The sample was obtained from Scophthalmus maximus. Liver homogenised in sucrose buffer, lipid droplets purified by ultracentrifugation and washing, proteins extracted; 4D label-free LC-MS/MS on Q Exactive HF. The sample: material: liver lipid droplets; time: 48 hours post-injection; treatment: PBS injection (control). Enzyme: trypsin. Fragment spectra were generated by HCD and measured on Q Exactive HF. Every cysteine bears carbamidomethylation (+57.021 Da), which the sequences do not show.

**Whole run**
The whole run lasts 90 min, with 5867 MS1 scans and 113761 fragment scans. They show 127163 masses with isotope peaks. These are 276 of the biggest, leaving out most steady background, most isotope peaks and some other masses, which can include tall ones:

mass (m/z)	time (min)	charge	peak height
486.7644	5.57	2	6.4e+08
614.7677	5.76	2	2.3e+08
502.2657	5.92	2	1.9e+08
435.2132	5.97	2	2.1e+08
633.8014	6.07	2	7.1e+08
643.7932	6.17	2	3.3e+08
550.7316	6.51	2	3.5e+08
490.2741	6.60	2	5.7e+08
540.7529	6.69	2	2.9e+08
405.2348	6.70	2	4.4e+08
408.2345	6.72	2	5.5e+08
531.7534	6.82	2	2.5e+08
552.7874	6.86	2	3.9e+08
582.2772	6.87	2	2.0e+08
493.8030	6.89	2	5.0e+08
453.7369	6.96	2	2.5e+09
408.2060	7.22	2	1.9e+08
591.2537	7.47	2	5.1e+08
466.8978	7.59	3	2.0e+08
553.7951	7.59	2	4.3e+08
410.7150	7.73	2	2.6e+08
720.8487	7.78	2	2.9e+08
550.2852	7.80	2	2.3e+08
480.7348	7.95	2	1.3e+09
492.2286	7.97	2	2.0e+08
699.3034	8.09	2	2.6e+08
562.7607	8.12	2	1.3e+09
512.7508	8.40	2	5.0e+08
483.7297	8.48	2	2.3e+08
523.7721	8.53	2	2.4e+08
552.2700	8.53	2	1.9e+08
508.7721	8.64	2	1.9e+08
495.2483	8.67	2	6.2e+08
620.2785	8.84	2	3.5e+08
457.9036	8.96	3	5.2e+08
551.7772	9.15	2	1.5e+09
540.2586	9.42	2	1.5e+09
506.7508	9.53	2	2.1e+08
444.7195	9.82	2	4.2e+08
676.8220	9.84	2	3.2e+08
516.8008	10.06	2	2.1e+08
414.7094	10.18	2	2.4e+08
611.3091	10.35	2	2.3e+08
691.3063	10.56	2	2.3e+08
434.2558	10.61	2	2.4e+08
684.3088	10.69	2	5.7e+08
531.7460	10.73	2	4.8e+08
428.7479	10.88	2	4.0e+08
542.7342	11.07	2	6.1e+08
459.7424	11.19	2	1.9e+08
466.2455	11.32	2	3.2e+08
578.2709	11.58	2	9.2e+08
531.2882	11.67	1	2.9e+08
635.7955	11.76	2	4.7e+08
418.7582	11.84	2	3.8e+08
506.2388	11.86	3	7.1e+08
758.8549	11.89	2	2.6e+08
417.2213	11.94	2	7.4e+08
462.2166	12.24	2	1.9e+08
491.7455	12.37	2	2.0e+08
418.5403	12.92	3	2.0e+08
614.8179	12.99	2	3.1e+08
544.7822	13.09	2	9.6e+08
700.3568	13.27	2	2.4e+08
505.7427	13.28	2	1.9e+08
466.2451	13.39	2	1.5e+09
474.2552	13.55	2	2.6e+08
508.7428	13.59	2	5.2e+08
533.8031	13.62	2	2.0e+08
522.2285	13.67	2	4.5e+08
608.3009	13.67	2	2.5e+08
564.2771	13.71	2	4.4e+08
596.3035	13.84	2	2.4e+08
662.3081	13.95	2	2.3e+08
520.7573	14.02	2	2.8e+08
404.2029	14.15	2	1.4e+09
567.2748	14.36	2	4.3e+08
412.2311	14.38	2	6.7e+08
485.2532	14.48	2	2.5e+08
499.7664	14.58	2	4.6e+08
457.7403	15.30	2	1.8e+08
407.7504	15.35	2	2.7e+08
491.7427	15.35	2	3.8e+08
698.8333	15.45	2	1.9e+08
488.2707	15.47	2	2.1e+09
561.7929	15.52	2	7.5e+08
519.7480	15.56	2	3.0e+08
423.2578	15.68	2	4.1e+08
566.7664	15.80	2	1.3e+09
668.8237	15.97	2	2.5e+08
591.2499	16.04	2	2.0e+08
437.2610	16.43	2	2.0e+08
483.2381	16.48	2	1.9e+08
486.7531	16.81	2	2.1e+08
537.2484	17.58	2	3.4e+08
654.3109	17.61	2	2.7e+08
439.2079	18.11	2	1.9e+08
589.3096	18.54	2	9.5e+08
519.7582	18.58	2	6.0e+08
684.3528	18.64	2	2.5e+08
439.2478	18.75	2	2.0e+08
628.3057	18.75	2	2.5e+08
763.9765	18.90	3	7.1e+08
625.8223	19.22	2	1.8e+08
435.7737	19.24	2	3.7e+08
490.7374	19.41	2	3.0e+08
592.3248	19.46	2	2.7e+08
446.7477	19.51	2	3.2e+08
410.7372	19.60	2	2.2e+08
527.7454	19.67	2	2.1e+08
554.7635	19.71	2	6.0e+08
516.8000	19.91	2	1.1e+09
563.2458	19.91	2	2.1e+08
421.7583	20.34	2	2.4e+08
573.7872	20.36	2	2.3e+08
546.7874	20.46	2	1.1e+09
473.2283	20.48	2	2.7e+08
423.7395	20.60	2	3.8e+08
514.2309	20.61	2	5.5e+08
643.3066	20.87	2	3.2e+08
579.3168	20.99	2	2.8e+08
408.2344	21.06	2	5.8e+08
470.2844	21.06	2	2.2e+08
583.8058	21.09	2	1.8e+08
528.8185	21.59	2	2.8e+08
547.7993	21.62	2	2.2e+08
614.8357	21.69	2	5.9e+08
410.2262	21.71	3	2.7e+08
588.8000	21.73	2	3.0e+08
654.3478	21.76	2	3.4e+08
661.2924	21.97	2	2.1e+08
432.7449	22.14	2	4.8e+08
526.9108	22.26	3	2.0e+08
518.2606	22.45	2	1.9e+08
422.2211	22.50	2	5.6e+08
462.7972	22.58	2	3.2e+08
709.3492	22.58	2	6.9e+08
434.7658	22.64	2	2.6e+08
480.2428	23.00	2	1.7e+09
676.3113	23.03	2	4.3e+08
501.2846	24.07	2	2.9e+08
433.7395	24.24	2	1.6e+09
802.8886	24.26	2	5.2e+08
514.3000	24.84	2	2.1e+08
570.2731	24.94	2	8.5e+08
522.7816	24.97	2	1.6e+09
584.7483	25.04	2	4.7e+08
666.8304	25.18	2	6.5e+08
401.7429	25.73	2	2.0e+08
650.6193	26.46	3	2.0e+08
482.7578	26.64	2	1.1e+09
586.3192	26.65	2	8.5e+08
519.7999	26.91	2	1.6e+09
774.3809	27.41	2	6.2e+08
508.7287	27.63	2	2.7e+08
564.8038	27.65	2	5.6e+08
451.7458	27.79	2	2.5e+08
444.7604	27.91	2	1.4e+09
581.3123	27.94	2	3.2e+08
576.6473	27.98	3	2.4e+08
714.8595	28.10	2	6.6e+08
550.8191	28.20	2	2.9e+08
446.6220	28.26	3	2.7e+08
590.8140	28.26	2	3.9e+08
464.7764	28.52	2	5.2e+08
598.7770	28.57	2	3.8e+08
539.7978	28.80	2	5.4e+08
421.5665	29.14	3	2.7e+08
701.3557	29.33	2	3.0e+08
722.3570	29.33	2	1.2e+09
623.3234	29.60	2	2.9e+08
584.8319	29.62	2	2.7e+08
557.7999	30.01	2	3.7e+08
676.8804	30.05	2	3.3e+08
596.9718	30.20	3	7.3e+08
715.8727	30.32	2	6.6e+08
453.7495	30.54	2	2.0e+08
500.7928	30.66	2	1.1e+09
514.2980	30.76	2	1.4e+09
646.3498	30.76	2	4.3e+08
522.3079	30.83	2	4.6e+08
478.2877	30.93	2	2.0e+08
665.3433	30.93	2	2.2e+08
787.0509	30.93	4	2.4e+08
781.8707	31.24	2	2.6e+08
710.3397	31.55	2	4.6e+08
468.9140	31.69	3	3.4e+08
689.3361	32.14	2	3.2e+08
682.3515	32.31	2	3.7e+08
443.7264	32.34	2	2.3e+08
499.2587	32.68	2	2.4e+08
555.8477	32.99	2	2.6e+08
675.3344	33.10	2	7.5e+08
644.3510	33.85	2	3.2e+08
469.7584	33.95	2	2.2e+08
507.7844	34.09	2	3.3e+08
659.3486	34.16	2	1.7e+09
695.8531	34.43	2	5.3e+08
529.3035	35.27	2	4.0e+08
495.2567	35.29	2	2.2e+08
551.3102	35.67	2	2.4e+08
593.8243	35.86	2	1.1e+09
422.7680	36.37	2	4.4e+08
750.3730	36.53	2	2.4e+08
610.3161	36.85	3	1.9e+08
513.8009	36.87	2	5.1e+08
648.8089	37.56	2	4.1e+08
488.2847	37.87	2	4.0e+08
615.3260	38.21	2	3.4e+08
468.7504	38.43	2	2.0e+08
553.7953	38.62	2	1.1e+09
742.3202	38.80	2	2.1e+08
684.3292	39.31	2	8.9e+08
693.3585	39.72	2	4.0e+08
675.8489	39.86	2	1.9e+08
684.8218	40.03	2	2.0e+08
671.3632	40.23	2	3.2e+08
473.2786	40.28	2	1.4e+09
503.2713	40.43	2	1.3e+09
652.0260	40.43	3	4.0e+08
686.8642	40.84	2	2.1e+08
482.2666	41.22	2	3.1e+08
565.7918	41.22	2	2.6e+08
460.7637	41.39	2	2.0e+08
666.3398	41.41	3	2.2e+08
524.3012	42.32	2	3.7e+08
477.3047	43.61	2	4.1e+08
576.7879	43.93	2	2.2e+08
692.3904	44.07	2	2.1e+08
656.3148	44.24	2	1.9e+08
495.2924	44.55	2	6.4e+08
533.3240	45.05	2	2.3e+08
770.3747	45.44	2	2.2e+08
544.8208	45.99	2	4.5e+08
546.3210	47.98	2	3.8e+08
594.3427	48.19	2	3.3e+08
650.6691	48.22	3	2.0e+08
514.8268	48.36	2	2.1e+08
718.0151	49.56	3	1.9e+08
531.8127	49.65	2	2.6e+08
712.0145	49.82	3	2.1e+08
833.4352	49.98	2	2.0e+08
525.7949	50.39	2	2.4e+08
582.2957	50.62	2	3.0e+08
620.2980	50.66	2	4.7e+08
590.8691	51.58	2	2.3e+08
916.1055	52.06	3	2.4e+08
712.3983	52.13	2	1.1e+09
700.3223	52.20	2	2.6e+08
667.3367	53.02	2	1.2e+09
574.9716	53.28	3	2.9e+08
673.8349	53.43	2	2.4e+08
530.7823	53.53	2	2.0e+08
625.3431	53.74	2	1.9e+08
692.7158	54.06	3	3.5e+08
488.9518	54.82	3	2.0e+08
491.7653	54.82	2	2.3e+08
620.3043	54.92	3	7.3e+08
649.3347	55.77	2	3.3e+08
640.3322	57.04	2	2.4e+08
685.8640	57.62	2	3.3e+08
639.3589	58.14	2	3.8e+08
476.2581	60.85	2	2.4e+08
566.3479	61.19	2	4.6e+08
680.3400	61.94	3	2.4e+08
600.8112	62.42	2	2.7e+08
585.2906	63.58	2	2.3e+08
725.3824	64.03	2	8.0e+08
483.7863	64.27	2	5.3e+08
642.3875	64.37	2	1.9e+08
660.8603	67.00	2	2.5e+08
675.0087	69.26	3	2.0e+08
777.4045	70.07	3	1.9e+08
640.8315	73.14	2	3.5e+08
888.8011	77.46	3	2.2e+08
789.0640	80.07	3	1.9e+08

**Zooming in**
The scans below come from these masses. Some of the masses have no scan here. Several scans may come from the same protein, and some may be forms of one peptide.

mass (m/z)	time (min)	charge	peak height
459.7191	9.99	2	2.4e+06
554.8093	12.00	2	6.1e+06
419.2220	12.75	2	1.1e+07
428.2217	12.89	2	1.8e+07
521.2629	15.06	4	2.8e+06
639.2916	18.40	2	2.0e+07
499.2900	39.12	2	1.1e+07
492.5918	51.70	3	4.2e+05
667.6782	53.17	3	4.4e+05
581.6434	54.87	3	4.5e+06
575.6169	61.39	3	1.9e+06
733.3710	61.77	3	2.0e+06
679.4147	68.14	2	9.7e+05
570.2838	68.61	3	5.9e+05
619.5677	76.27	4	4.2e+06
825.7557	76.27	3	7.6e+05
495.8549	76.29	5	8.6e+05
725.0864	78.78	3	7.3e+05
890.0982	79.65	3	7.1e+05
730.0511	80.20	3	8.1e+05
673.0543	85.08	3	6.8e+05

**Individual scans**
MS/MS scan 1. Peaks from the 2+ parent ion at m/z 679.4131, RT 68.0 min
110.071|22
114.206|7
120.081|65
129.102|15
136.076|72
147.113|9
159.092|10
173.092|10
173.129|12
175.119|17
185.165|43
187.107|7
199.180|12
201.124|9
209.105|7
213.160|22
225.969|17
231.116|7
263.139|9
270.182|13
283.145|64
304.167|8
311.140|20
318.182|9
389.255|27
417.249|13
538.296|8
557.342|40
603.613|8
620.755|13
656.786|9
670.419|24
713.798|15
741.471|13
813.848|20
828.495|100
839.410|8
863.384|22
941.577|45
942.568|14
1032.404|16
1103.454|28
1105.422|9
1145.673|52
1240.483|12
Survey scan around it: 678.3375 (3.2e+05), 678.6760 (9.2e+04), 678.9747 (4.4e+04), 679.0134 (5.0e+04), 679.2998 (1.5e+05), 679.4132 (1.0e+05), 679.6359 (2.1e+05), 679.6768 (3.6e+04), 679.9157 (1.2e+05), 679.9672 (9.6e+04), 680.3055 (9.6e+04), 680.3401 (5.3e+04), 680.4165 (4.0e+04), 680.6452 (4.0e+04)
Explained peaks:
828.495 → y8
120.081 → F immonium
1145.673 → y11
941.577 → y9
185.165 → a2
557.342 → y5
389.255 → y3
670.419 → y6
213.160 → b2
175.119 → y1
270.182 → b3
417.249 → b4
741.471 → y7
173.129 → internal IS-CO
173.092 → internal AT
201.124 → internal IS
318.182 → internal GFI
304.167 → internal VGF
Interpretation: LVGFISAIPATIR (0.99)
Protein: All-trans-retinol 13,14-reductase (SMAX5B_011134, A0A2U9CRQ5)

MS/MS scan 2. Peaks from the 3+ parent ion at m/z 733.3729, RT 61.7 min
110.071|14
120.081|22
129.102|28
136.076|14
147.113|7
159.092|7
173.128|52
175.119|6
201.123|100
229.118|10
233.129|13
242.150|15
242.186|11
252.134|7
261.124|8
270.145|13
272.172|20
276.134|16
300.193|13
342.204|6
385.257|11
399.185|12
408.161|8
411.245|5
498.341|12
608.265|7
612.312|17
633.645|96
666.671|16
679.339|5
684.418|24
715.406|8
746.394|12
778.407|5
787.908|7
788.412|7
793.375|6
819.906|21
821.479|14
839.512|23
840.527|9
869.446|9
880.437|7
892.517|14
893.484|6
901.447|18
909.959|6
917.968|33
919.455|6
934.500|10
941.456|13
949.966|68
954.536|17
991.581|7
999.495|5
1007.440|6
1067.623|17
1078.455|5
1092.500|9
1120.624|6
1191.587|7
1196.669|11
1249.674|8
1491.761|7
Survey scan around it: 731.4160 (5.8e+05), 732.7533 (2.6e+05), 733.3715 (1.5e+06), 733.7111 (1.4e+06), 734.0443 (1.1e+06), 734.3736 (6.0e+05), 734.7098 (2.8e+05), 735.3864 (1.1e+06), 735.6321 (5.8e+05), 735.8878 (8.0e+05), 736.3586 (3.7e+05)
Explained peaks:
201.123 → b2
633.645 → y15^3
949.966 → y15^2
173.128 → a2
917.968 → y15-CH4SO^2
684.418 → y5
819.906 → y13^2
272.172 → y2
901.447 → y14^2
666.671 → y16^3
821.479 → y6
110.071 → H immonium
892.517 → y7
136.076 → Y immonium
300.193 → b3
233.129 → internal PY-CO
941.456 → y15-NH3^2
746.394 → y12^2
498.341 → y4
385.257 → y3
229.118 → internal EV
869.446 → y14-CH4SO^2
408.161 → internal PYM(ox)
1249.674 → y10
261.124 → internal PY
1491.761 → y12
788.412 → y13-CH4SO^2 isotope
991.581 → y8
159.092 → W immonium
787.908 → y13-CH4SO^2
1120.624 → y9
175.119 → y1
411.245 → y6^2
999.495 → y16^2
Interpretation: SLVPYM(ox)NQEEVAHWLLPR (0.99)
Protein: All-trans-retinol 13,14-reductase (SMAX5B_011134, A0A2U9CRQ5)

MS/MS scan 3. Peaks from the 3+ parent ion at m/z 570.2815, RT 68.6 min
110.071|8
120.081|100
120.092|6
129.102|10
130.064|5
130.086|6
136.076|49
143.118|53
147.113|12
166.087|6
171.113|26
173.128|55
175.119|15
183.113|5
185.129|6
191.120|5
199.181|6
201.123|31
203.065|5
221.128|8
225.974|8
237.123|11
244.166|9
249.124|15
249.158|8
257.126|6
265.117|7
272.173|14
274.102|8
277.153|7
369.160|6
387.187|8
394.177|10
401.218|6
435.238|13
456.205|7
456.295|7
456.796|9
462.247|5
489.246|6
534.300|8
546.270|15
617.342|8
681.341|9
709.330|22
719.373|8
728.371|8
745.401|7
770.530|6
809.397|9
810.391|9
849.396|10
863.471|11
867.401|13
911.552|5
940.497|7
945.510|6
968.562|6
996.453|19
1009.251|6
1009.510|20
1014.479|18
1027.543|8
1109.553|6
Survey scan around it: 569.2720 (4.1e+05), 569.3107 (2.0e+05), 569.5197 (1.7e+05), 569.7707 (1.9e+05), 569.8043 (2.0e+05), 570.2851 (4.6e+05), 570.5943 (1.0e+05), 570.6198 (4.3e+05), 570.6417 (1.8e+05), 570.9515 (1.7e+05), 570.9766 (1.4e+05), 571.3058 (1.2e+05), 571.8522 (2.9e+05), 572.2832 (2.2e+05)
Explained peaks:
120.081 → F immonium
143.118 → a2
136.076 → Y immonium
171.113 → b2
709.330 → y6
996.453 → y9-H2O
1014.479 → y9
249.124 → internal FT
546.270 → y5
867.401 → y8
147.113 → y1
237.123 → internal TY-CO
849.396 → y8-H2O
129.102 → y1-H2O
244.166 → y2
810.391 → y7
249.158 → internal YI-CO
221.128 → internal FT-CO
265.117 → internal TY
277.153 → internal YI
489.246 → y4
130.086 → y1-NH3
1109.553 → y10-H2O
401.218 → b4-H2O
Interpretation: AVFTYIFGTYGNMPK (0.90)
Protein: All-trans-retinol 13,14-reductase (SMAX5B_011134, A0A2U9CRQ5)

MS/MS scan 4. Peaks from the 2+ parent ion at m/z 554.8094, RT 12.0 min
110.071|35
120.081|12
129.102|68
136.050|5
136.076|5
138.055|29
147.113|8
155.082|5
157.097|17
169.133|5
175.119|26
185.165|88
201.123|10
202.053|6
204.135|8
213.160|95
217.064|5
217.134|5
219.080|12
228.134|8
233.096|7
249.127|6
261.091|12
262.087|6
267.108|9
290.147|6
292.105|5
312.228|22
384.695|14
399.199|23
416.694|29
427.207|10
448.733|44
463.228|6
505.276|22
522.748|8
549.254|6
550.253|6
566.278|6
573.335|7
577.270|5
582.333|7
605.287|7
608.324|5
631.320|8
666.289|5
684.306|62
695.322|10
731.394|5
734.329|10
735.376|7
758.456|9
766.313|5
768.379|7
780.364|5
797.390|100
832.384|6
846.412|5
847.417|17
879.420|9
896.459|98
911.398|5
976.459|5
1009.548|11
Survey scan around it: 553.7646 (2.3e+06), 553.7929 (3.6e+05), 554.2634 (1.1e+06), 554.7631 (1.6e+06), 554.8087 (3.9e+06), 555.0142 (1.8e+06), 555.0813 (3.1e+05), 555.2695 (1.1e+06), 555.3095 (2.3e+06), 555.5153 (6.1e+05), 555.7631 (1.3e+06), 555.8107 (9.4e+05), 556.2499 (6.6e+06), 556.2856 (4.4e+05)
Explained peaks:
797.390 → y6
896.459 → y7
213.160 → b2
185.165 → a2
684.306 → y5
448.733 → y7^2
110.071 → H immonium
175.119 → y1
399.199 → y6^2
505.276 → y8^2
312.228 → b3
1009.548 → y8
427.207 → y3
290.147 → y2
666.289 → y5-H2O
780.364 → y6-NH3
Interpretation: VLVLEQHDR (0.99)
Protein: All-trans-retinol 13,14-reductase (SMAX5B_011134, A0A2U9CRQ5)

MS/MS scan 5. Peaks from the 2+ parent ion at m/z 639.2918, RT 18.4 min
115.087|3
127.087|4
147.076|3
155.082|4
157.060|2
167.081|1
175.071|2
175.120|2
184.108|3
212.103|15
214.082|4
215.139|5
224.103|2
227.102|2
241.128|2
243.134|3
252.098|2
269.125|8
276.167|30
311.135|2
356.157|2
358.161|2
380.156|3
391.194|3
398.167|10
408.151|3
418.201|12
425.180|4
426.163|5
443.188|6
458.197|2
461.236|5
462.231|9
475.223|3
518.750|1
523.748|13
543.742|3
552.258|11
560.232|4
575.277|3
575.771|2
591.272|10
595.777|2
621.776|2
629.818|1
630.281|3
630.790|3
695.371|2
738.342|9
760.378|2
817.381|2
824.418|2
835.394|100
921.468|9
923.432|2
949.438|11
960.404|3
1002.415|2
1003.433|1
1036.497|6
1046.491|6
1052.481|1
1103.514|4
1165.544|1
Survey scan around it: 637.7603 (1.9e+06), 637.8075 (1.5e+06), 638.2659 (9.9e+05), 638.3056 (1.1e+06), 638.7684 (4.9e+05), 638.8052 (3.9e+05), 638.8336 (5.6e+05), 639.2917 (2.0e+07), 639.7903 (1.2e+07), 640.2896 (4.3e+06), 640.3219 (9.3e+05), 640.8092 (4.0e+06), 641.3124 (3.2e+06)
Explained peaks:
835.394 → y7
276.167 → y2
212.103 → internal PN
523.748 → y9^2
418.201 → y7^2
552.258 → y10^2
949.438 → y8
591.272 → y5
738.342 → y6
462.231 → y4
269.125 → internal GPN
443.188 → b5
1046.491 → y9
426.163 → b5-NH3
1103.514 → y10
127.087 → internal GP-CO
560.232 → internal PFEAD
214.082 → b3-H2O
425.180 → b5-H2O
155.082 → internal GP
391.194 → y3
147.076 → a2
184.108 → internal PN-CO
543.742 → y10-NH3^2
630.281 → precursor-H2O^2
475.223 → y8^2
175.120 → y1
157.060 → b2-H2O
595.777 → y11^2
817.381 → y7-H2O
1002.415 → b10
311.135 → b4-H2O
356.157 → internal SGPN
175.071 → b2
Interpretation: SSGPNPFEADTR (0.99)
Protein: All-trans-retinol 13,14-reductase (SMAX5B_011134, A0A2U9CRQ5)
Further peaks fit a co-eluting peptide: LEDPEGNTLYK/2 at m/z 639.81, with b2 243.134, b3 358.161, y6 695.371, y7 824.418, y8 921.468, y9 1036.497, y10 1165.544

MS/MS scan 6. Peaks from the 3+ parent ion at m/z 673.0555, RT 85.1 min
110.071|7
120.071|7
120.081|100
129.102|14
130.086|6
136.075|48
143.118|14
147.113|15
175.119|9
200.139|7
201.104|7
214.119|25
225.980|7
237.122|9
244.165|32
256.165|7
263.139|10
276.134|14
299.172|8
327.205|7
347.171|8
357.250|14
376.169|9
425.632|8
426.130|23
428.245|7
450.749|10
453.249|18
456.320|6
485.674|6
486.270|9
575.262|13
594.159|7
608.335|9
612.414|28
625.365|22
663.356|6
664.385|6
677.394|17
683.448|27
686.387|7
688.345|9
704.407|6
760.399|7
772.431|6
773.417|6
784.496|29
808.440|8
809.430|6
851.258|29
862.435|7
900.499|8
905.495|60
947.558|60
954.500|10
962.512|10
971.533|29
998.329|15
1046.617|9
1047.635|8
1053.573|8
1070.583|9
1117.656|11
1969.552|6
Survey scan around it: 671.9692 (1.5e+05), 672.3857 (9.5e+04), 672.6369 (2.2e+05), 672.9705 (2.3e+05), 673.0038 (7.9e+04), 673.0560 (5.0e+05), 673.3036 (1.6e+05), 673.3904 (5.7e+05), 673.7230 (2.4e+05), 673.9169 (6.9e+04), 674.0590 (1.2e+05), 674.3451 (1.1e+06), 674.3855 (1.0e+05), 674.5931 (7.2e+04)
Explained peaks:
120.081 → F immonium
947.558 → y9
136.075 → Y immonium
244.165 → y2
784.496 → y8
971.533 → b9
612.414 → y6
683.448 → y7
214.119 → b2
625.365 → b6
147.113 → y1
129.102 → y1-H2O
357.250 → y3
276.134 → internal FQ
1117.656 → y11
954.500 → b9-NH3
263.139 → internal VY
608.335 → b6-NH3
1070.583 → b10
1046.617 → y10
299.172 → internal LQG
900.499 → b8
347.171 → internal FQA
1053.573 → b10-NH3
327.205 → b3
256.165 → internal GVV
130.086 → y1-NH3
772.431 → b7
456.320 → y4
Interpretation: VNLQGIFQAVYTAGVVLPK (0.99)
Protein: All-trans-retinol 13,14-reductase (SMAX5B_011134, A0A2U9CRQ5)

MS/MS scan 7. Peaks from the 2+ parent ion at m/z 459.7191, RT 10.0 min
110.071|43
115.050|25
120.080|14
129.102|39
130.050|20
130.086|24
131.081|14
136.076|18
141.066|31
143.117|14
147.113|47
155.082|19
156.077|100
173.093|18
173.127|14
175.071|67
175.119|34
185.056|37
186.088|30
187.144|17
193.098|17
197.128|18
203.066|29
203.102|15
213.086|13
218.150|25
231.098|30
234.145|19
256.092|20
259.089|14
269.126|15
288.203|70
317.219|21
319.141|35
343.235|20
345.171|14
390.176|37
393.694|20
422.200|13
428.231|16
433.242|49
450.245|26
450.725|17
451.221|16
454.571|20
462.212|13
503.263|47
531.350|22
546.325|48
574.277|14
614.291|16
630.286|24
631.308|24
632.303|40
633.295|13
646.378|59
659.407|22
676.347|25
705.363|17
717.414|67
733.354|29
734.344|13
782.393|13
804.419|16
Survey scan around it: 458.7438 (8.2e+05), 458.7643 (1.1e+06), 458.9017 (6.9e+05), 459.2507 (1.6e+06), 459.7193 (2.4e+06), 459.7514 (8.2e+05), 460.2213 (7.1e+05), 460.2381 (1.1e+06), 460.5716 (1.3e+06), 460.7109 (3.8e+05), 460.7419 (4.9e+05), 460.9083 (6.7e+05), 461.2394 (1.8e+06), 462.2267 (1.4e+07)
Explained peaks:
156.077 → y1
503.263 → y4
110.071 → H immonium
632.303 → y5
390.176 → y3
319.141 → y2
186.088 → b3
733.354 → y6
115.050 → b2
393.694 → y7-H2O^2
136.076 → Y immonium
614.291 → y5-H2O
269.126 → b4-H2O
422.200 → y8-H2O^2
Interpretation: GGATEIAYH (0.99)
Protein: All-trans-retinol 13,14-reductase (SMAX5B_011134, A0A2U9CRQ5)

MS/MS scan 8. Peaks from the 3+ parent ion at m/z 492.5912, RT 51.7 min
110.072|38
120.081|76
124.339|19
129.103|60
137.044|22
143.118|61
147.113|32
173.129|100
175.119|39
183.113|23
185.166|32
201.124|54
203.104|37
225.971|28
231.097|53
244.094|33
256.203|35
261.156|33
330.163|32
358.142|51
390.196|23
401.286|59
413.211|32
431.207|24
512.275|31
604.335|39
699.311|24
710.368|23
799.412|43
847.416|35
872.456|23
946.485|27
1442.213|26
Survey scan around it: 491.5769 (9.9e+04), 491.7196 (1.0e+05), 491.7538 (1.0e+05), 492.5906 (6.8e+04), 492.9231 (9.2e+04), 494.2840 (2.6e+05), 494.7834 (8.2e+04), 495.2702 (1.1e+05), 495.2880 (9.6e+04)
Explained peaks:
173.129 → a2
129.103 → y1-H2O
201.124 → b2
604.335 → y5
847.416 → y7
261.156 → y2
413.211 → b4-H2O
147.113 → y1
512.275 → b5-H2O
946.485 → y8
431.207 → b4
183.113 → b2-H2O
390.196 → y3
Interpretation: SLTEVVNELTENK (0.98)
Protein: All-trans-retinol 13,14-reductase (SMAX5B_011134, A0A2U9CRQ5)

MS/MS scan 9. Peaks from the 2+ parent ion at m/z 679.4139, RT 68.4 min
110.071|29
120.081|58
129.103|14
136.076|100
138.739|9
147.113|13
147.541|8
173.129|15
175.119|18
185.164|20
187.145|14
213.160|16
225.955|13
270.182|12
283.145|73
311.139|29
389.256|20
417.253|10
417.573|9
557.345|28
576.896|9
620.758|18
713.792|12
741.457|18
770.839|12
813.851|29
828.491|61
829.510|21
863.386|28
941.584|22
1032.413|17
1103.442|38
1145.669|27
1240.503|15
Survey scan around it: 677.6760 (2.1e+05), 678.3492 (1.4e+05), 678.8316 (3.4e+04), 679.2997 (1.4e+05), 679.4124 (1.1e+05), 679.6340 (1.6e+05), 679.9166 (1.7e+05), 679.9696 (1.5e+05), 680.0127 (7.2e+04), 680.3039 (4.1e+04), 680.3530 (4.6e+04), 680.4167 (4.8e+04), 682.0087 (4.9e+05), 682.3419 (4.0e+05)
The same precursor as scan 1 and at about the same time. Recurring here: scan 1's b4, y1, y3, y5, y7, y8, y9 and y11.
Explained peaks:
828.491 → y8
120.081 → F immonium
557.345 → y5
1145.669 → y11
941.584 → y9
185.164 → a2
389.256 → y3
175.119 → y1
741.457 → y7
213.160 → b2
270.182 → b3
417.253 → b4
Interpretation: LVGFISAIPATIR (0.99)
Protein: All-trans-retinol 13,14-reductase (SMAX5B_011134, A0A2U9CRQ5)

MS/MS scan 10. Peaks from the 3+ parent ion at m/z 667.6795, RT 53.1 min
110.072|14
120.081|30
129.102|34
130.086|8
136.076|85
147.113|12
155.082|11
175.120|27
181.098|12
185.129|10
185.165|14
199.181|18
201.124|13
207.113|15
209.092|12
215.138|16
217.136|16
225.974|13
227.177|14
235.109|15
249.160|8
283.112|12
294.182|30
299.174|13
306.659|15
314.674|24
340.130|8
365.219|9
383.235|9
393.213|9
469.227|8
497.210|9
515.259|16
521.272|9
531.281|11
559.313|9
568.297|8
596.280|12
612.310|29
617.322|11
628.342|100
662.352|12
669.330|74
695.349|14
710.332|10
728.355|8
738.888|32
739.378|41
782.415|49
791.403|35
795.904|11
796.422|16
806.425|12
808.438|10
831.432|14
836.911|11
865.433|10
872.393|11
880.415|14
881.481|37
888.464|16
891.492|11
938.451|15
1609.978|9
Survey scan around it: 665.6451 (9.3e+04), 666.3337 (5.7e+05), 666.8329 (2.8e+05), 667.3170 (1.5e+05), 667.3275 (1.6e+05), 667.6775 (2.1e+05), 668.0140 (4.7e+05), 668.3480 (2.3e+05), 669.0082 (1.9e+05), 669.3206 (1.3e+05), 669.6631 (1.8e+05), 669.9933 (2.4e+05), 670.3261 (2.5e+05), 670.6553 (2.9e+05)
Explained peaks:
669.330 → y6
782.415 → y7
881.481 → y8
738.888 → y13^2
120.081 → F immonium
612.310 → y5
175.120 → y1
515.259 → y4
306.659 → y5^2
110.072 → H immonium
831.432 → y15^2
695.349 → b13^2
299.174 → internal LAN
596.280 → internal PFDHV
209.092 → b2-H2O
795.904 → y14^2
393.213 → b4-H2O
559.313 → y10^2
365.219 → internal LGPP
Interpretation: EPLANPFDHVVLGPPENR (0.99)
Protein: All-trans-retinol 13,14-reductase (SMAX5B_011134, A0A2U9CRQ5)

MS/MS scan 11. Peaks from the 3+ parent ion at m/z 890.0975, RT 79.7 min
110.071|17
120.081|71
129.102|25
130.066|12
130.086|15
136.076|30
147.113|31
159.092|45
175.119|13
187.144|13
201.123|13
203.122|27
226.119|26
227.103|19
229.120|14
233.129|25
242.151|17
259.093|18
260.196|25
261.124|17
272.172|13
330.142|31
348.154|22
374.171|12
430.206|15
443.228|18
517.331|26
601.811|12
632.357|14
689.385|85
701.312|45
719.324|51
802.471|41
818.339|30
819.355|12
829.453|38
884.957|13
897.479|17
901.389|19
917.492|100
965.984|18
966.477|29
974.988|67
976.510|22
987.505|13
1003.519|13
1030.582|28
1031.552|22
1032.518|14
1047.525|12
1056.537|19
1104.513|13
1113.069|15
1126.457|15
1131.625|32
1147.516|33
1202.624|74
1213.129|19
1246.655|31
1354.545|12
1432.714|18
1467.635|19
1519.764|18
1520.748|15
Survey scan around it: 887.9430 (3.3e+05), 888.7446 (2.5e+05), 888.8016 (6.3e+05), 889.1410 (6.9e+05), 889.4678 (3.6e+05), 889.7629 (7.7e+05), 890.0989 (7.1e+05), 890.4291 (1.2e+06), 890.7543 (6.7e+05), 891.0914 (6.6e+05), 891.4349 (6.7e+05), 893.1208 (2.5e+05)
Explained peaks:
917.492 → y9
689.385 → y7
120.081 → F immonium
974.988 → y18^2
719.324 → b6
159.092 → W immonium
701.312 → b6-H2O
802.471 → y8
1131.625 → y11
1246.655 → y12
330.142 → internal PYS-H2O
147.113 → y1
136.076 → Y immonium
966.477 → y18-NH3^2
1030.582 → y10
517.331 → y5
226.119 → internal PQ
129.102 → y1-H2O
260.196 → y2
233.129 → internal PY-CO
348.154 → internal PYS
227.103 → internal EP
965.984 → y18-H2O^2
1519.764 → y14
259.093 → b2
1432.714 → y13
261.124 → internal PY
430.206 → internal PQGF
130.086 → y1-NH3
229.120 → internal LD
632.357 → y6
201.123 → internal SL
Interpretation: EEPYSLPQGFSWDTLDLGDSAVLK isolated at M+1 (0.99)
Protein: All-trans-retinol 13,14-reductase (SMAX5B_011134, A0A2U9CRQ5)

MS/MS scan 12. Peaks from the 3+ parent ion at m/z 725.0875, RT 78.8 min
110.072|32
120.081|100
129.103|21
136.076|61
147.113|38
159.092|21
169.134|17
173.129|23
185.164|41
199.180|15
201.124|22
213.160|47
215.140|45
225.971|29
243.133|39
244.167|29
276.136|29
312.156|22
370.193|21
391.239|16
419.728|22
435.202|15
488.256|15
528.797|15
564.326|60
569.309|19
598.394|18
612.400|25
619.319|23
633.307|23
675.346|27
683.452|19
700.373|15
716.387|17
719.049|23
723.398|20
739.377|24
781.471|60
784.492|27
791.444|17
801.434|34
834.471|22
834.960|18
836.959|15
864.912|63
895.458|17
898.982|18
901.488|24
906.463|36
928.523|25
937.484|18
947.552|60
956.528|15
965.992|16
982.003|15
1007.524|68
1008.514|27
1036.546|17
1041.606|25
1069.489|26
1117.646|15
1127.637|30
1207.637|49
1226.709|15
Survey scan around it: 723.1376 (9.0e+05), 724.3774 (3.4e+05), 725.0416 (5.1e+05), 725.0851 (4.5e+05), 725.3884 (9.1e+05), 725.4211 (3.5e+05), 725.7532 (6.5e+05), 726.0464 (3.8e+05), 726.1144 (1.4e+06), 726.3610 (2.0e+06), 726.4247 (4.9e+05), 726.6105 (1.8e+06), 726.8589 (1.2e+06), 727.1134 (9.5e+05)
Compared with scan 6, the neutral mass is about 156.10 Da heavier. Shared peaks include that scan's y1, y2, y6, y7, y8, y9 and y11. Moved by the same mass: that scan's b6 to 781.471 (b7 here), b7 to 928.523 (b8 here), b9 to 1127.637 (b10 here).
Explained peaks:
120.081 → b2-NH3^2
136.076 → Y immonium
947.552 → y9
781.471 → b7
564.326 → b10^2
147.113 → y1
801.434 → b15-NH3^2
1127.637 → b10
244.167 → y2
784.492 → y8
928.523 → b8
612.400 → y6
129.103 → y1-H2O
683.452 → y7
391.239 → b7^2
1117.646 → y11
1226.709 → b11
956.528 → b18-H2O^2
528.797 → b9^2
836.959 → y16-H2O^2
Interpretation: RVNLQGIFQAVYTAGVVLPK (0.99)
Protein: All-trans-retinol 13,14-reductase (SMAX5B_011134, A0A2U9CRQ5)

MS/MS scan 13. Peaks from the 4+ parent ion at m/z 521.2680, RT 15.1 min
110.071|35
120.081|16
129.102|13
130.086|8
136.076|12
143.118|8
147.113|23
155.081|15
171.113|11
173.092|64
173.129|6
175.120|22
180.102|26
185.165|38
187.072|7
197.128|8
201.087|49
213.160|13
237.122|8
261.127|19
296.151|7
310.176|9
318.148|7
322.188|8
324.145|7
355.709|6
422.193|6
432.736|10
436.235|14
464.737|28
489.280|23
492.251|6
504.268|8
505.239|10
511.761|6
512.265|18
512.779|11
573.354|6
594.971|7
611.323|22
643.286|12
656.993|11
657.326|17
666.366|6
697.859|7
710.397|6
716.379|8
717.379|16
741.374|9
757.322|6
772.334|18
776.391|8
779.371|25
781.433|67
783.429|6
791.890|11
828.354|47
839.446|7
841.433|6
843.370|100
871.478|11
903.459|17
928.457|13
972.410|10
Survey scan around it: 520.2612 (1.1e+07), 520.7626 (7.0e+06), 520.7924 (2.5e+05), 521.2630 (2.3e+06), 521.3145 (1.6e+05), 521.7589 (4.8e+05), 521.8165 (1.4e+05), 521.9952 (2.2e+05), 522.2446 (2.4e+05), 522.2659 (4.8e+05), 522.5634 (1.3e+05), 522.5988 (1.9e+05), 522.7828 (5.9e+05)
Explained peaks:
110.071 → H immonium
175.120 → y1
657.326 → y18^3 isotope
436.235 → y7^2
791.890 → y14^2
656.993 → y18^3
171.113 → b2
871.478 → y7
741.374 → y13^2
776.391 → b15^2
143.118 → a2
594.971 → y16^3
697.859 → y12^2
841.433 → y15^2
492.251 → y8-NH3^2
Interpretation: LGETVTSHGSIEPDKDQIR (0.99)
Protein: All-trans-retinol 13,14-reductase (SMAX5B_011134, A0A2U9CRQ5)

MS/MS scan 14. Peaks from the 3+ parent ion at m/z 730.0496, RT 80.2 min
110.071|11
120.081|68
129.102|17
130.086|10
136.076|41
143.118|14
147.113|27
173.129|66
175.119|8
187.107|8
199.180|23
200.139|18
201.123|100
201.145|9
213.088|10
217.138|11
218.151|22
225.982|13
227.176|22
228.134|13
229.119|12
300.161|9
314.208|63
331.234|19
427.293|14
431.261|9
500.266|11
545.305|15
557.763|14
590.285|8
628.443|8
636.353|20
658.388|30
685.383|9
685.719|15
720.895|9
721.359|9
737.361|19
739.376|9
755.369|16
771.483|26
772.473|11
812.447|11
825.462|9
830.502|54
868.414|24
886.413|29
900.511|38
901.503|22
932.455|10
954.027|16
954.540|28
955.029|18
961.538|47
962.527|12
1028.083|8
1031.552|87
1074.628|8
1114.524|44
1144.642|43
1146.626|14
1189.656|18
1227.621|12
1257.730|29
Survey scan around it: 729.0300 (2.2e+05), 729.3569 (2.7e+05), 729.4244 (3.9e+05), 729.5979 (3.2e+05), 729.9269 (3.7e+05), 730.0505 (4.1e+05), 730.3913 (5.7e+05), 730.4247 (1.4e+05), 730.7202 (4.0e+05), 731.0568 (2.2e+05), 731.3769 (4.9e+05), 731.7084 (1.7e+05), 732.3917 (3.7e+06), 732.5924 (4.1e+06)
Explained peaks:
201.123 → y2-NH3
314.208 → y3-NH3
830.502 → y8
961.538 → y9
1114.524 → b10
886.413 → b8
147.113 → y1
218.151 → y2
331.234 → y3
737.361 → b7-H2O
200.139 → y2-H2O
1189.656 → y11
129.102 → y1-H2O
755.369 → b7
427.293 → y4-NH3
557.763 → b10^2
1227.621 → b11
110.071 → H immonium
130.086 → y1-NH3
628.443 → y6
1074.628 → y10
Interpretation: NVHTTTTMLDLMSDALILAK (0.99)
Protein: All-trans-retinol 13,14-reductase (SMAX5B_011134, A0A2U9CRQ5)

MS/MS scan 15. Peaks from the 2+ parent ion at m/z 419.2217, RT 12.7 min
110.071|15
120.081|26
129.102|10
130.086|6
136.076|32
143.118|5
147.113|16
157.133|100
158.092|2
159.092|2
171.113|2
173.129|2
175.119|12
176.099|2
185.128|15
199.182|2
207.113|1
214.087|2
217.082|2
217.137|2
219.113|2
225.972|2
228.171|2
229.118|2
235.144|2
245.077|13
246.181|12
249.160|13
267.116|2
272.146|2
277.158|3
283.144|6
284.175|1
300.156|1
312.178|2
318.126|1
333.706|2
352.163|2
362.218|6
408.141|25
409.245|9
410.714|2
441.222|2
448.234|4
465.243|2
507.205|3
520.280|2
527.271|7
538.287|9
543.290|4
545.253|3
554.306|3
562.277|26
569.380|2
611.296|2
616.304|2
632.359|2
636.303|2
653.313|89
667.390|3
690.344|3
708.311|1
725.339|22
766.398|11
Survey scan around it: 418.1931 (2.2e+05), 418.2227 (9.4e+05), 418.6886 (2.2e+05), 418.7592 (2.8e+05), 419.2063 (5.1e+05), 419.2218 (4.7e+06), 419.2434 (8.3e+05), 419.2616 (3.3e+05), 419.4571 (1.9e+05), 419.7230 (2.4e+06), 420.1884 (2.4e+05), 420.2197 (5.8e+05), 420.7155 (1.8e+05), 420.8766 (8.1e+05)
Explained peaks:
157.133 → a2
653.313 → y5
136.076 → Y immonium
408.141 → internal DEY
147.113 → y1
185.128 → b2
245.077 → internal DE
246.181 → y2
766.398 → y6
129.102 → y1-H2O
409.245 → y3
538.287 → y4
130.086 → y1-NH3
507.205 → internal DEYV
520.280 → y4-H2O
228.171 → y2-H2O
229.118 → internal ID
217.082 → internal DE-CO
300.156 → b3
Interpretation: AIDEYVK (0.99)
Protein: All-trans-retinol 13,14-reductase (SMAX5B_011134, A0A2U9CRQ5)

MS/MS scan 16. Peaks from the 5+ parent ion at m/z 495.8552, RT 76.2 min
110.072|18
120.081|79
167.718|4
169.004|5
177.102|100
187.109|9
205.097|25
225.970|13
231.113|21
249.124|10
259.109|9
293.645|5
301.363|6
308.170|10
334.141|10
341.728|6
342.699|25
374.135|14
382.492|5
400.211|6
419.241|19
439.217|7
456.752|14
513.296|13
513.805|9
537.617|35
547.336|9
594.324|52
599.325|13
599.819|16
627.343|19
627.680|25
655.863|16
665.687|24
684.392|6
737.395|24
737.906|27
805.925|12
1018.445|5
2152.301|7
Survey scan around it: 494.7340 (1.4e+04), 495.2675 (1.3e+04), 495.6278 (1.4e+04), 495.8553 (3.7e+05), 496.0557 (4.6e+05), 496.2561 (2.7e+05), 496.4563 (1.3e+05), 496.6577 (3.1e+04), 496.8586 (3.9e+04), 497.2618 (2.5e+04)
Explained peaks:
177.102 → a2
120.081 → F immonium
594.324 → y15^3
537.617 → y13^3
627.680 → y16^3 isotope
342.699 → y5^2
205.097 → b2
665.687 → y17^3
737.395 → y12^2
419.241 → y3
627.343 → y16^3
110.072 → H immonium
655.863 → y11^2
456.752 → y7^2
513.296 → y8^2
599.325 → y10^2
805.925 → y13^2
308.170 → internal GIH
334.141 → b3
547.336 → y4
684.392 → y5
400.211 → y6^2
Interpretation: GFEFDVGIHYIGDLLDHKPFR (0.99)
Protein: All-trans-retinol 13,14-reductase (SMAX5B_011134, A0A2U9CRQ5)

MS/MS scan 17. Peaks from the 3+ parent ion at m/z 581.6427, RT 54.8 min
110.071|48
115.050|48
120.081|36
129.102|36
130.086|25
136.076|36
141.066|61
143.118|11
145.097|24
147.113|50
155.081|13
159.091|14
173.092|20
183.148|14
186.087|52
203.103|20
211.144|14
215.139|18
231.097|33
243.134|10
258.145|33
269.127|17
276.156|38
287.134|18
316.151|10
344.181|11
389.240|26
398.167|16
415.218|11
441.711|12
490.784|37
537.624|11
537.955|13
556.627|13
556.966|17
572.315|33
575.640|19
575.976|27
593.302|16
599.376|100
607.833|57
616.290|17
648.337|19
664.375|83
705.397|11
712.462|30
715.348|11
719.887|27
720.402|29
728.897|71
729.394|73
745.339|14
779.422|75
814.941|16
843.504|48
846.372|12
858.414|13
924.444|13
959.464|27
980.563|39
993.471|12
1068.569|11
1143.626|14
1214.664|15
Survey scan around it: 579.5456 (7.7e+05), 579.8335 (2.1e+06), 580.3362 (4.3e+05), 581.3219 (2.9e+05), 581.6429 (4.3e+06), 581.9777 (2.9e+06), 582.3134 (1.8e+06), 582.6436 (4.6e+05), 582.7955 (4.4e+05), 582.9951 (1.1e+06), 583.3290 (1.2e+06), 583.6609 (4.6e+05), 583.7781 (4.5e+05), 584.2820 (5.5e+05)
Against scan 7, this peptide measures about 824.48 Da heavier. Shared peaks include scan 7's b2 and b3. Shifted by that mass: scan 7's y1 to 980.563 (y8 here), y2 to 1143.626 (y9 here), y3 to 1214.664 (y10 here).
Explained peaks:
599.376 → y5
664.375 → y11^2
779.422 → y13^2
729.394 → y12^2 isotope
728.897 → y12^2
607.833 → y10^2
186.087 → b3
147.113 → y1
843.504 → y7
110.071 → H immonium
115.050 → b2
980.563 → y8
276.156 → y2
490.784 → y8^2
129.102 → y1-H2O
136.076 → Y immonium
572.315 → y9^2
231.097 → internal TE
258.145 → y2-H2O
712.462 → y6
719.887 → y12-H2O^2
575.976 → precursor-H2O^3 isotope
389.240 → y3
130.086 → y1-NH3
145.097 → internal AT-CO
203.103 → internal TE-CO
173.092 → internal AT
575.640 → precursor-H2O^3
287.134 → b4
215.139 → internal EI-CO
269.127 → b4-H2O
398.167 → b5-H2O
814.941 → y14^2
1214.664 → y10
1143.626 → y9
183.148 → internal IP-CO
211.144 → internal IP
155.081 → internal AT-H2O
441.711 → b9-H2O^2
415.218 → internal ATEI
344.181 → internal TEI
243.134 → internal EI
Interpretation: GGATEIAYHMIPIIEK (0.99)
Protein: All-trans-retinol 13,14-reductase (SMAX5B_011134, A0A2U9CRQ5)

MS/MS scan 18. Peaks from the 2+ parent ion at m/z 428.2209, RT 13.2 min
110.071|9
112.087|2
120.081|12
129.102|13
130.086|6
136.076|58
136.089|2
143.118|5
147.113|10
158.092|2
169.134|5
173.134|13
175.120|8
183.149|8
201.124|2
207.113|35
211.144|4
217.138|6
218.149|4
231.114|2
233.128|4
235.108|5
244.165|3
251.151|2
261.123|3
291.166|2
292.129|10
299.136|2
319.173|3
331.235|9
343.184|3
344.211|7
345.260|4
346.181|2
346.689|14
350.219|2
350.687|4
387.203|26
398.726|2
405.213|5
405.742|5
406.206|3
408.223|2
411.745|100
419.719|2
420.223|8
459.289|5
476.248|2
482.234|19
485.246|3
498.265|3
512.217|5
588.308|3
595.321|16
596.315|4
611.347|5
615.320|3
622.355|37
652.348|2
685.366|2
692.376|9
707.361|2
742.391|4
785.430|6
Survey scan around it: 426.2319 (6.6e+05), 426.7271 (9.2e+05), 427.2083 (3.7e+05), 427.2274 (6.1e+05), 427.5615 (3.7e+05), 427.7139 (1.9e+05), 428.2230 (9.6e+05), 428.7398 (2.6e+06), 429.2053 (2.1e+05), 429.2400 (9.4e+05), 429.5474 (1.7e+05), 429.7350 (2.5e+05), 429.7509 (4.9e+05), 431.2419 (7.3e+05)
Explained peaks:
136.076 → Y immonium
482.234 → y4
595.321 → y5
346.689 → y6^2
692.376 → y6
175.120 → y1
233.128 → a2
261.123 → b2
319.173 → y3
112.087 → R-NH3 immonium
158.092 → y1-NH3
Interpretation: YPIYSGR (0.95)
Protein: All-trans-retinol 13,14-reductase (SMAX5B_011134, A0A2U9CRQ5)

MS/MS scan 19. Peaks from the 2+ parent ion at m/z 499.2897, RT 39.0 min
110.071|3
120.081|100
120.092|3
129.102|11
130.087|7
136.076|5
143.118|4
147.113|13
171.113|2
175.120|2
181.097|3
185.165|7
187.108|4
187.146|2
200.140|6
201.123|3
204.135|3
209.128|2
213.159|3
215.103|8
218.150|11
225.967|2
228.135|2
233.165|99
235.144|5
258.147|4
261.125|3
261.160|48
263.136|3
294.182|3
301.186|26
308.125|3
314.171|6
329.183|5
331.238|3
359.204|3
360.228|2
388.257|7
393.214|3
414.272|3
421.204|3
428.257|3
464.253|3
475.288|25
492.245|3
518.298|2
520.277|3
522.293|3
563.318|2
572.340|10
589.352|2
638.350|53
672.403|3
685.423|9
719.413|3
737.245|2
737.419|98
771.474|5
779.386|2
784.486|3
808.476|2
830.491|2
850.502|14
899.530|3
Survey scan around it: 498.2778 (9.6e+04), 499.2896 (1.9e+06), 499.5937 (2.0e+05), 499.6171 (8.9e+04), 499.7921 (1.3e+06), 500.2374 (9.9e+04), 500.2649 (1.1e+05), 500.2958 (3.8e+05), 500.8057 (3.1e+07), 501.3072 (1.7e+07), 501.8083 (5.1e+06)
Explained peaks:
120.081 → F immonium
233.165 → a2
737.419 → y7
638.350 → y6
261.160 → b2
475.288 → y5
850.502 → y8
147.113 → y1
218.150 → y2
129.102 → y1-H2O
185.165 → internal LV-CO
130.087 → y1-NH3
388.257 → y4
200.140 → y2-H2O
136.076 → Y immonium
329.183 → internal SGLA
258.147 → internal SGL
143.118 → internal GL-CO
331.238 → y3
213.159 → internal LV
201.123 → y2-NH3
308.125 → internal YSG
719.413 → y7-H2O
171.113 → internal GL
360.228 → b3
Interpretation: FLVYSGLAK (0.99)
Protein: All-trans-retinol 13,14-reductase (SMAX5B_011134, A0A2U9CRQ5)
Further peaks fit a co-eluting peptide: VDVLSAIPGK/2 at m/z 499.80, with y2 204.135, b2 215.103, y3 301.186, b3 314.171, y4 414.272, y6 572.340, y7 685.423

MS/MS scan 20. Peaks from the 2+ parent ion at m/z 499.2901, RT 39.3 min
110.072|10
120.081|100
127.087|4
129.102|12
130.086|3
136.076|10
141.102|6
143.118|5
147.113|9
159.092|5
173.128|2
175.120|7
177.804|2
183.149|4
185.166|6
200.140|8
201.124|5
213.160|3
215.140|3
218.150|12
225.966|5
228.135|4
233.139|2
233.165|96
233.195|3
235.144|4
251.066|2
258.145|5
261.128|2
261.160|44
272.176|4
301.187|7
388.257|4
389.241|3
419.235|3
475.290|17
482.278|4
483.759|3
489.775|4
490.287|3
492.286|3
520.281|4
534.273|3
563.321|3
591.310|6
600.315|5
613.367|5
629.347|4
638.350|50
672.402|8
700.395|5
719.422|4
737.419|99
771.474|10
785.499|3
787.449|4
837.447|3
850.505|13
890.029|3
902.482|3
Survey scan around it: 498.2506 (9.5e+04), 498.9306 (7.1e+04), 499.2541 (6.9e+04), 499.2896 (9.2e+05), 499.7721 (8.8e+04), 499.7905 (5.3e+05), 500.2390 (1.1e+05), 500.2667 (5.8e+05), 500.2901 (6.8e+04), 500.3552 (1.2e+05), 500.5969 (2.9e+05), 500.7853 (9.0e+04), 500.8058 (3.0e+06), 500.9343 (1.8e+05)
Same precursor as scan 19 and at about the same time. The peaks in common include that scan's b2, y1, y2, y4, y5, y6, y7 and y8.
Explained peaks:
120.081 → F immonium
737.419 → y7
233.165 → a2
638.350 → y6
261.160 → b2
475.290 → y5
850.505 → y8
218.150 → y2
129.102 → y1-H2O
136.076 → Y immonium
147.113 → y1
200.140 → y2-H2O
185.166 → internal LV-CO
258.145 → internal SGL
201.124 → y2-NH3
388.257 → y4
130.086 → y1-NH3
213.160 → internal LV
490.287 → precursor-H2O^2
Interpretation: FLVYSGLAK (0.99)
Protein: All-trans-retinol 13,14-reductase (SMAX5B_011134, A0A2U9CRQ5)

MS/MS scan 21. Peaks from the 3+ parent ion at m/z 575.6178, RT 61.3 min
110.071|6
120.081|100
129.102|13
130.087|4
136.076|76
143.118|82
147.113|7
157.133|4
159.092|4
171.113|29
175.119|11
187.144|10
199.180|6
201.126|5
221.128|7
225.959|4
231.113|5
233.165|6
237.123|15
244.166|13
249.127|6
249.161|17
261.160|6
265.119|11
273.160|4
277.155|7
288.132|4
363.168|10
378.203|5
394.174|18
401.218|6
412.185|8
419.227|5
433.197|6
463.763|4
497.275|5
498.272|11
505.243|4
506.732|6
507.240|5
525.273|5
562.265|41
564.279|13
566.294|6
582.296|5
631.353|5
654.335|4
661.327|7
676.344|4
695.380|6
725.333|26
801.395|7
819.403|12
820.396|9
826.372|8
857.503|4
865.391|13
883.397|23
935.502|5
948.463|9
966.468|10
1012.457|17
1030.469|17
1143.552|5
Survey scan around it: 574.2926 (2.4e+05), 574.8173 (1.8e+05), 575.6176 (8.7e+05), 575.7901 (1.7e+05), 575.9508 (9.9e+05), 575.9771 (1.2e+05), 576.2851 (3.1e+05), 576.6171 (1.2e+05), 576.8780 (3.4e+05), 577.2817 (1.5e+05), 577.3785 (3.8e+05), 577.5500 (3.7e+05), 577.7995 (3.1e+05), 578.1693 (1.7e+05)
Against scan 3, this peptide measures about 16.01 Da heavier. The peaks in common include that scan's b2, y1 and y2. Shifted by that mass: that scan's y4 to 505.243, y5 to 562.265, y6 to 725.333, y8 to 883.397, y9 to 1030.469.
Explained peaks:
120.081 → F immonium
143.118 → a2
136.076 → Y immonium
562.265 → y5
171.113 → b2
725.333 → y6
883.397 → y8
394.174 → internal FTY-H2O
1012.457 → y9-H2O
249.161 → internal YI-CO
1030.469 → y9
237.123 → internal TY-CO
865.391 → y8-H2O
129.102 → y1-H2O
564.279 → b5-H2O
244.166 → y2
819.403 → y8-CH4SO
265.119 → internal TY
966.468 → y9-CH4SO
363.168 → y6^2
826.372 → y7
412.185 → internal FTY
277.155 → internal YI
147.113 → y1
661.327 → y6-CH4SO
695.380 → b6
233.165 → internal IF-CO
433.197 → y8-H2O^2
401.218 → b4-H2O
261.160 → internal IF
506.732 → y9-H2O^2
525.273 → internal FTYI
419.227 → b4
582.296 → b5
1143.552 → y10
378.203 → internal TYI
505.243 → y4
130.087 → y1-NH3
Interpretation: AVFTYIFGTYGNM(ox)PK (0.99)
Protein: All-trans-retinol 13,14-reductase (SMAX5B_011134, A0A2U9CRQ5)

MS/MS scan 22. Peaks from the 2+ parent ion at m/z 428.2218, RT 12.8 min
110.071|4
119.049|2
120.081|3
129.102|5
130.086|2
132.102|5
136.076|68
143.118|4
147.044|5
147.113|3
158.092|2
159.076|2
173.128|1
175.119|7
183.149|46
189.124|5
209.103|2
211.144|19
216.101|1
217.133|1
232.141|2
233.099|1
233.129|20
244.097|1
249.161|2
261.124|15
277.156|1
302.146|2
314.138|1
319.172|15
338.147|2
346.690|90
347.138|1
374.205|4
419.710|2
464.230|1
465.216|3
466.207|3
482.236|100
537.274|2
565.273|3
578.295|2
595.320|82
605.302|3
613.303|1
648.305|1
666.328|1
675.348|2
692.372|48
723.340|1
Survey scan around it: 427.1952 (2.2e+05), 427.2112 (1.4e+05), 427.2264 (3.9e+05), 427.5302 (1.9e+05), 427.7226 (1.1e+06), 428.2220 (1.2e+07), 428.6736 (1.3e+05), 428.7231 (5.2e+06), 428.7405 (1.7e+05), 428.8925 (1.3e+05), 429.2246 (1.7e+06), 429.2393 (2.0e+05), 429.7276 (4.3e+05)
Same precursor as scan 18 and at about the same time. Recurring here: that scan's b2, y1, y3, y4, y5, y6 and y6^2.
Explained peaks:
482.236 → y4
346.690 → y6^2
595.320 → y5
136.076 → Y immonium
692.372 → y6
183.149 → internal PI-CO
233.129 → a2
211.144 → internal PI
261.124 → b2
319.172 → y3
175.119 → y1
374.205 → b3
232.141 → y2
302.146 → y3-NH3
675.348 → y6-NH3
537.274 → b4
578.295 → y5-NH3
249.161 → internal IY-CO
419.710 → precursor-NH3^2
158.092 → y1-NH3
277.156 → internal IY
Interpretation: YPIYSGR (0.99)
Protein: All-trans-retinol 13,14-reductase (SMAX5B_011134, A0A2U9CRQ5)

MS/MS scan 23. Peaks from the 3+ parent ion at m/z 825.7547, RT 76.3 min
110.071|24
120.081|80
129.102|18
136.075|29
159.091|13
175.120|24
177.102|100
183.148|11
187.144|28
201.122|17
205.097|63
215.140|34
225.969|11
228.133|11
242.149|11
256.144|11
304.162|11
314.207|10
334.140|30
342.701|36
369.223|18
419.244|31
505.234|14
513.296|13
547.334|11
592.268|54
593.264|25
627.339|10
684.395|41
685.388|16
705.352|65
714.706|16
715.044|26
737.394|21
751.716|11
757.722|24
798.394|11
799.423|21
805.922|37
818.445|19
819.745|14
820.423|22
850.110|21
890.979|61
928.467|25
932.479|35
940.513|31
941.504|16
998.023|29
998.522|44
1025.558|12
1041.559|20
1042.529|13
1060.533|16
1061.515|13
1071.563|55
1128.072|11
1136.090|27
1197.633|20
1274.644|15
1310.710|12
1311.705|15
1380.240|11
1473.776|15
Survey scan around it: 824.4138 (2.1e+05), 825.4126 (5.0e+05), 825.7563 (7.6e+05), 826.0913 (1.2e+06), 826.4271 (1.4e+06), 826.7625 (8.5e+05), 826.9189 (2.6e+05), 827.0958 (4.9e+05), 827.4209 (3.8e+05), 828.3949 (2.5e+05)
The same neutral mass as scan 16, in a different charge state and at about the same time. The peaks in common include that scan's b3, y3, y4, y5, y5^2, y8^2, y12^2 and y13^2.
Explained peaks:
177.102 → a2
120.081 → F immonium
205.097 → b2
890.979 → y15^2
1071.563 → y18^2
998.522 → y17^2 isotope
684.395 → y5
805.922 → y13^2
342.701 → y5^2
419.244 → y3
940.513 → y16^2
334.140 → b3
136.075 → Y immonium
998.023 → y17^2
1136.090 → y19^2
715.044 → y18^3 isotope
110.071 → H immonium
757.722 → y19^3
175.120 → y1
737.394 → y12^2
799.423 → y6
1197.633 → y10
714.706 → y18^3
1473.776 → y12
1311.705 → y11 isotope
819.745 → precursor-H2O^3
513.296 → y8^2
1310.710 → y11
547.334 → y4
Interpretation: GFEFDVGIHYIGDLLDHKPFR (0.99)
Protein: All-trans-retinol 13,14-reductase (SMAX5B_011134, A0A2U9CRQ5)

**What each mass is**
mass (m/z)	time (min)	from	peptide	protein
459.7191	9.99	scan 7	GGATEIAYH	All-trans-retinol 13,14-reductase (A0A2U9CRQ5)
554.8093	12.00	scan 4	VLVLEQHDR	All-trans-retinol 13,14-reductase (A0A2U9CRQ5)
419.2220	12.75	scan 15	AIDEYVK	All-trans-retinol 13,14-reductase (A0A2U9CRQ5)
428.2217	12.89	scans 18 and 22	YPIYSGR	All-trans-retinol 13,14-reductase (A0A2U9CRQ5)
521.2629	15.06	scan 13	LGETVTSHGSIEPDKDQIR	All-trans-retinol 13,14-reductase (A0A2U9CRQ5)
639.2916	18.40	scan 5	SSGPNPFEADTR	All-trans-retinol 13,14-reductase (A0A2U9CRQ5)
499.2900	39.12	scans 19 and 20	FLVYSGLAK	All-trans-retinol 13,14-reductase (A0A2U9CRQ5)
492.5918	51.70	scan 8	SLTEVVNELTENK	All-trans-retinol 13,14-reductase (A0A2U9CRQ5)
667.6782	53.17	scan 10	EPLANPFDHVVLGPPENR	All-trans-retinol 13,14-reductase (A0A2U9CRQ5)
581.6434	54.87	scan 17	GGATEIAYHMIPIIEK	All-trans-retinol 13,14-reductase (A0A2U9CRQ5)
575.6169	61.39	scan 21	AVFTYIFGTYGNM(ox)PK	All-trans-retinol 13,14-reductase (A0A2U9CRQ5)
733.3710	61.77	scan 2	SLVPYM(ox)NQEEVAHWLLPR	All-trans-retinol 13,14-reductase (A0A2U9CRQ5)
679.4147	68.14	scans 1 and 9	LVGFISAIPATIR	All-trans-retinol 13,14-reductase (A0A2U9CRQ5)
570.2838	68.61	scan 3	AVFTYIFGTYGNMPK	All-trans-retinol 13,14-reductase (A0A2U9CRQ5)
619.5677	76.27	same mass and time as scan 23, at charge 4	GFEFDVGIHYIGDLLDHKPFR	All-trans-retinol 13,14-reductase (A0A2U9CRQ5)
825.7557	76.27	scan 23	GFEFDVGIHYIGDLLDHKPFR	All-trans-retinol 13,14-reductase (A0A2U9CRQ5)
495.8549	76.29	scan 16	GFEFDVGIHYIGDLLDHKPFR	All-trans-retinol 13,14-reductase (A0A2U9CRQ5)
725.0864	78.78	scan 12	RVNLQGIFQAVYTAGVVLPK	All-trans-retinol 13,14-reductase (A0A2U9CRQ5)
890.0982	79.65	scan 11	EEPYSLPQGFSWDTLDLGDSAVLK isolated at M+1	All-trans-retinol 13,14-reductase (A0A2U9CRQ5)
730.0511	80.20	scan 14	NVHTTTTMLDLMSDALILAK	All-trans-retinol 13,14-reductase (A0A2U9CRQ5)
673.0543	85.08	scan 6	VNLQGIFQAVYTAGVVLPK	All-trans-retinol 13,14-reductase (A0A2U9CRQ5)

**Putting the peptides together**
- Scans 1, 2, 3, 4, 5, 6, 7, 8, 9, 10, 11, 12, 13, 14, 15, 16, 17, 18, 19, 20, 21, 22 and 23: 18 peptides of All-trans-retinol 13,14-reductase (SMAX5B_011134, A0A2U9CRQ5). These scans cover residues 120-162, 214-226, 262-281, 353-370, 415-434, 506-517, 572-580, 592-612, 626-643, 646-652, 669-675, 700-708, 720-732, 736-750 and 773-788 of its 1093 residues.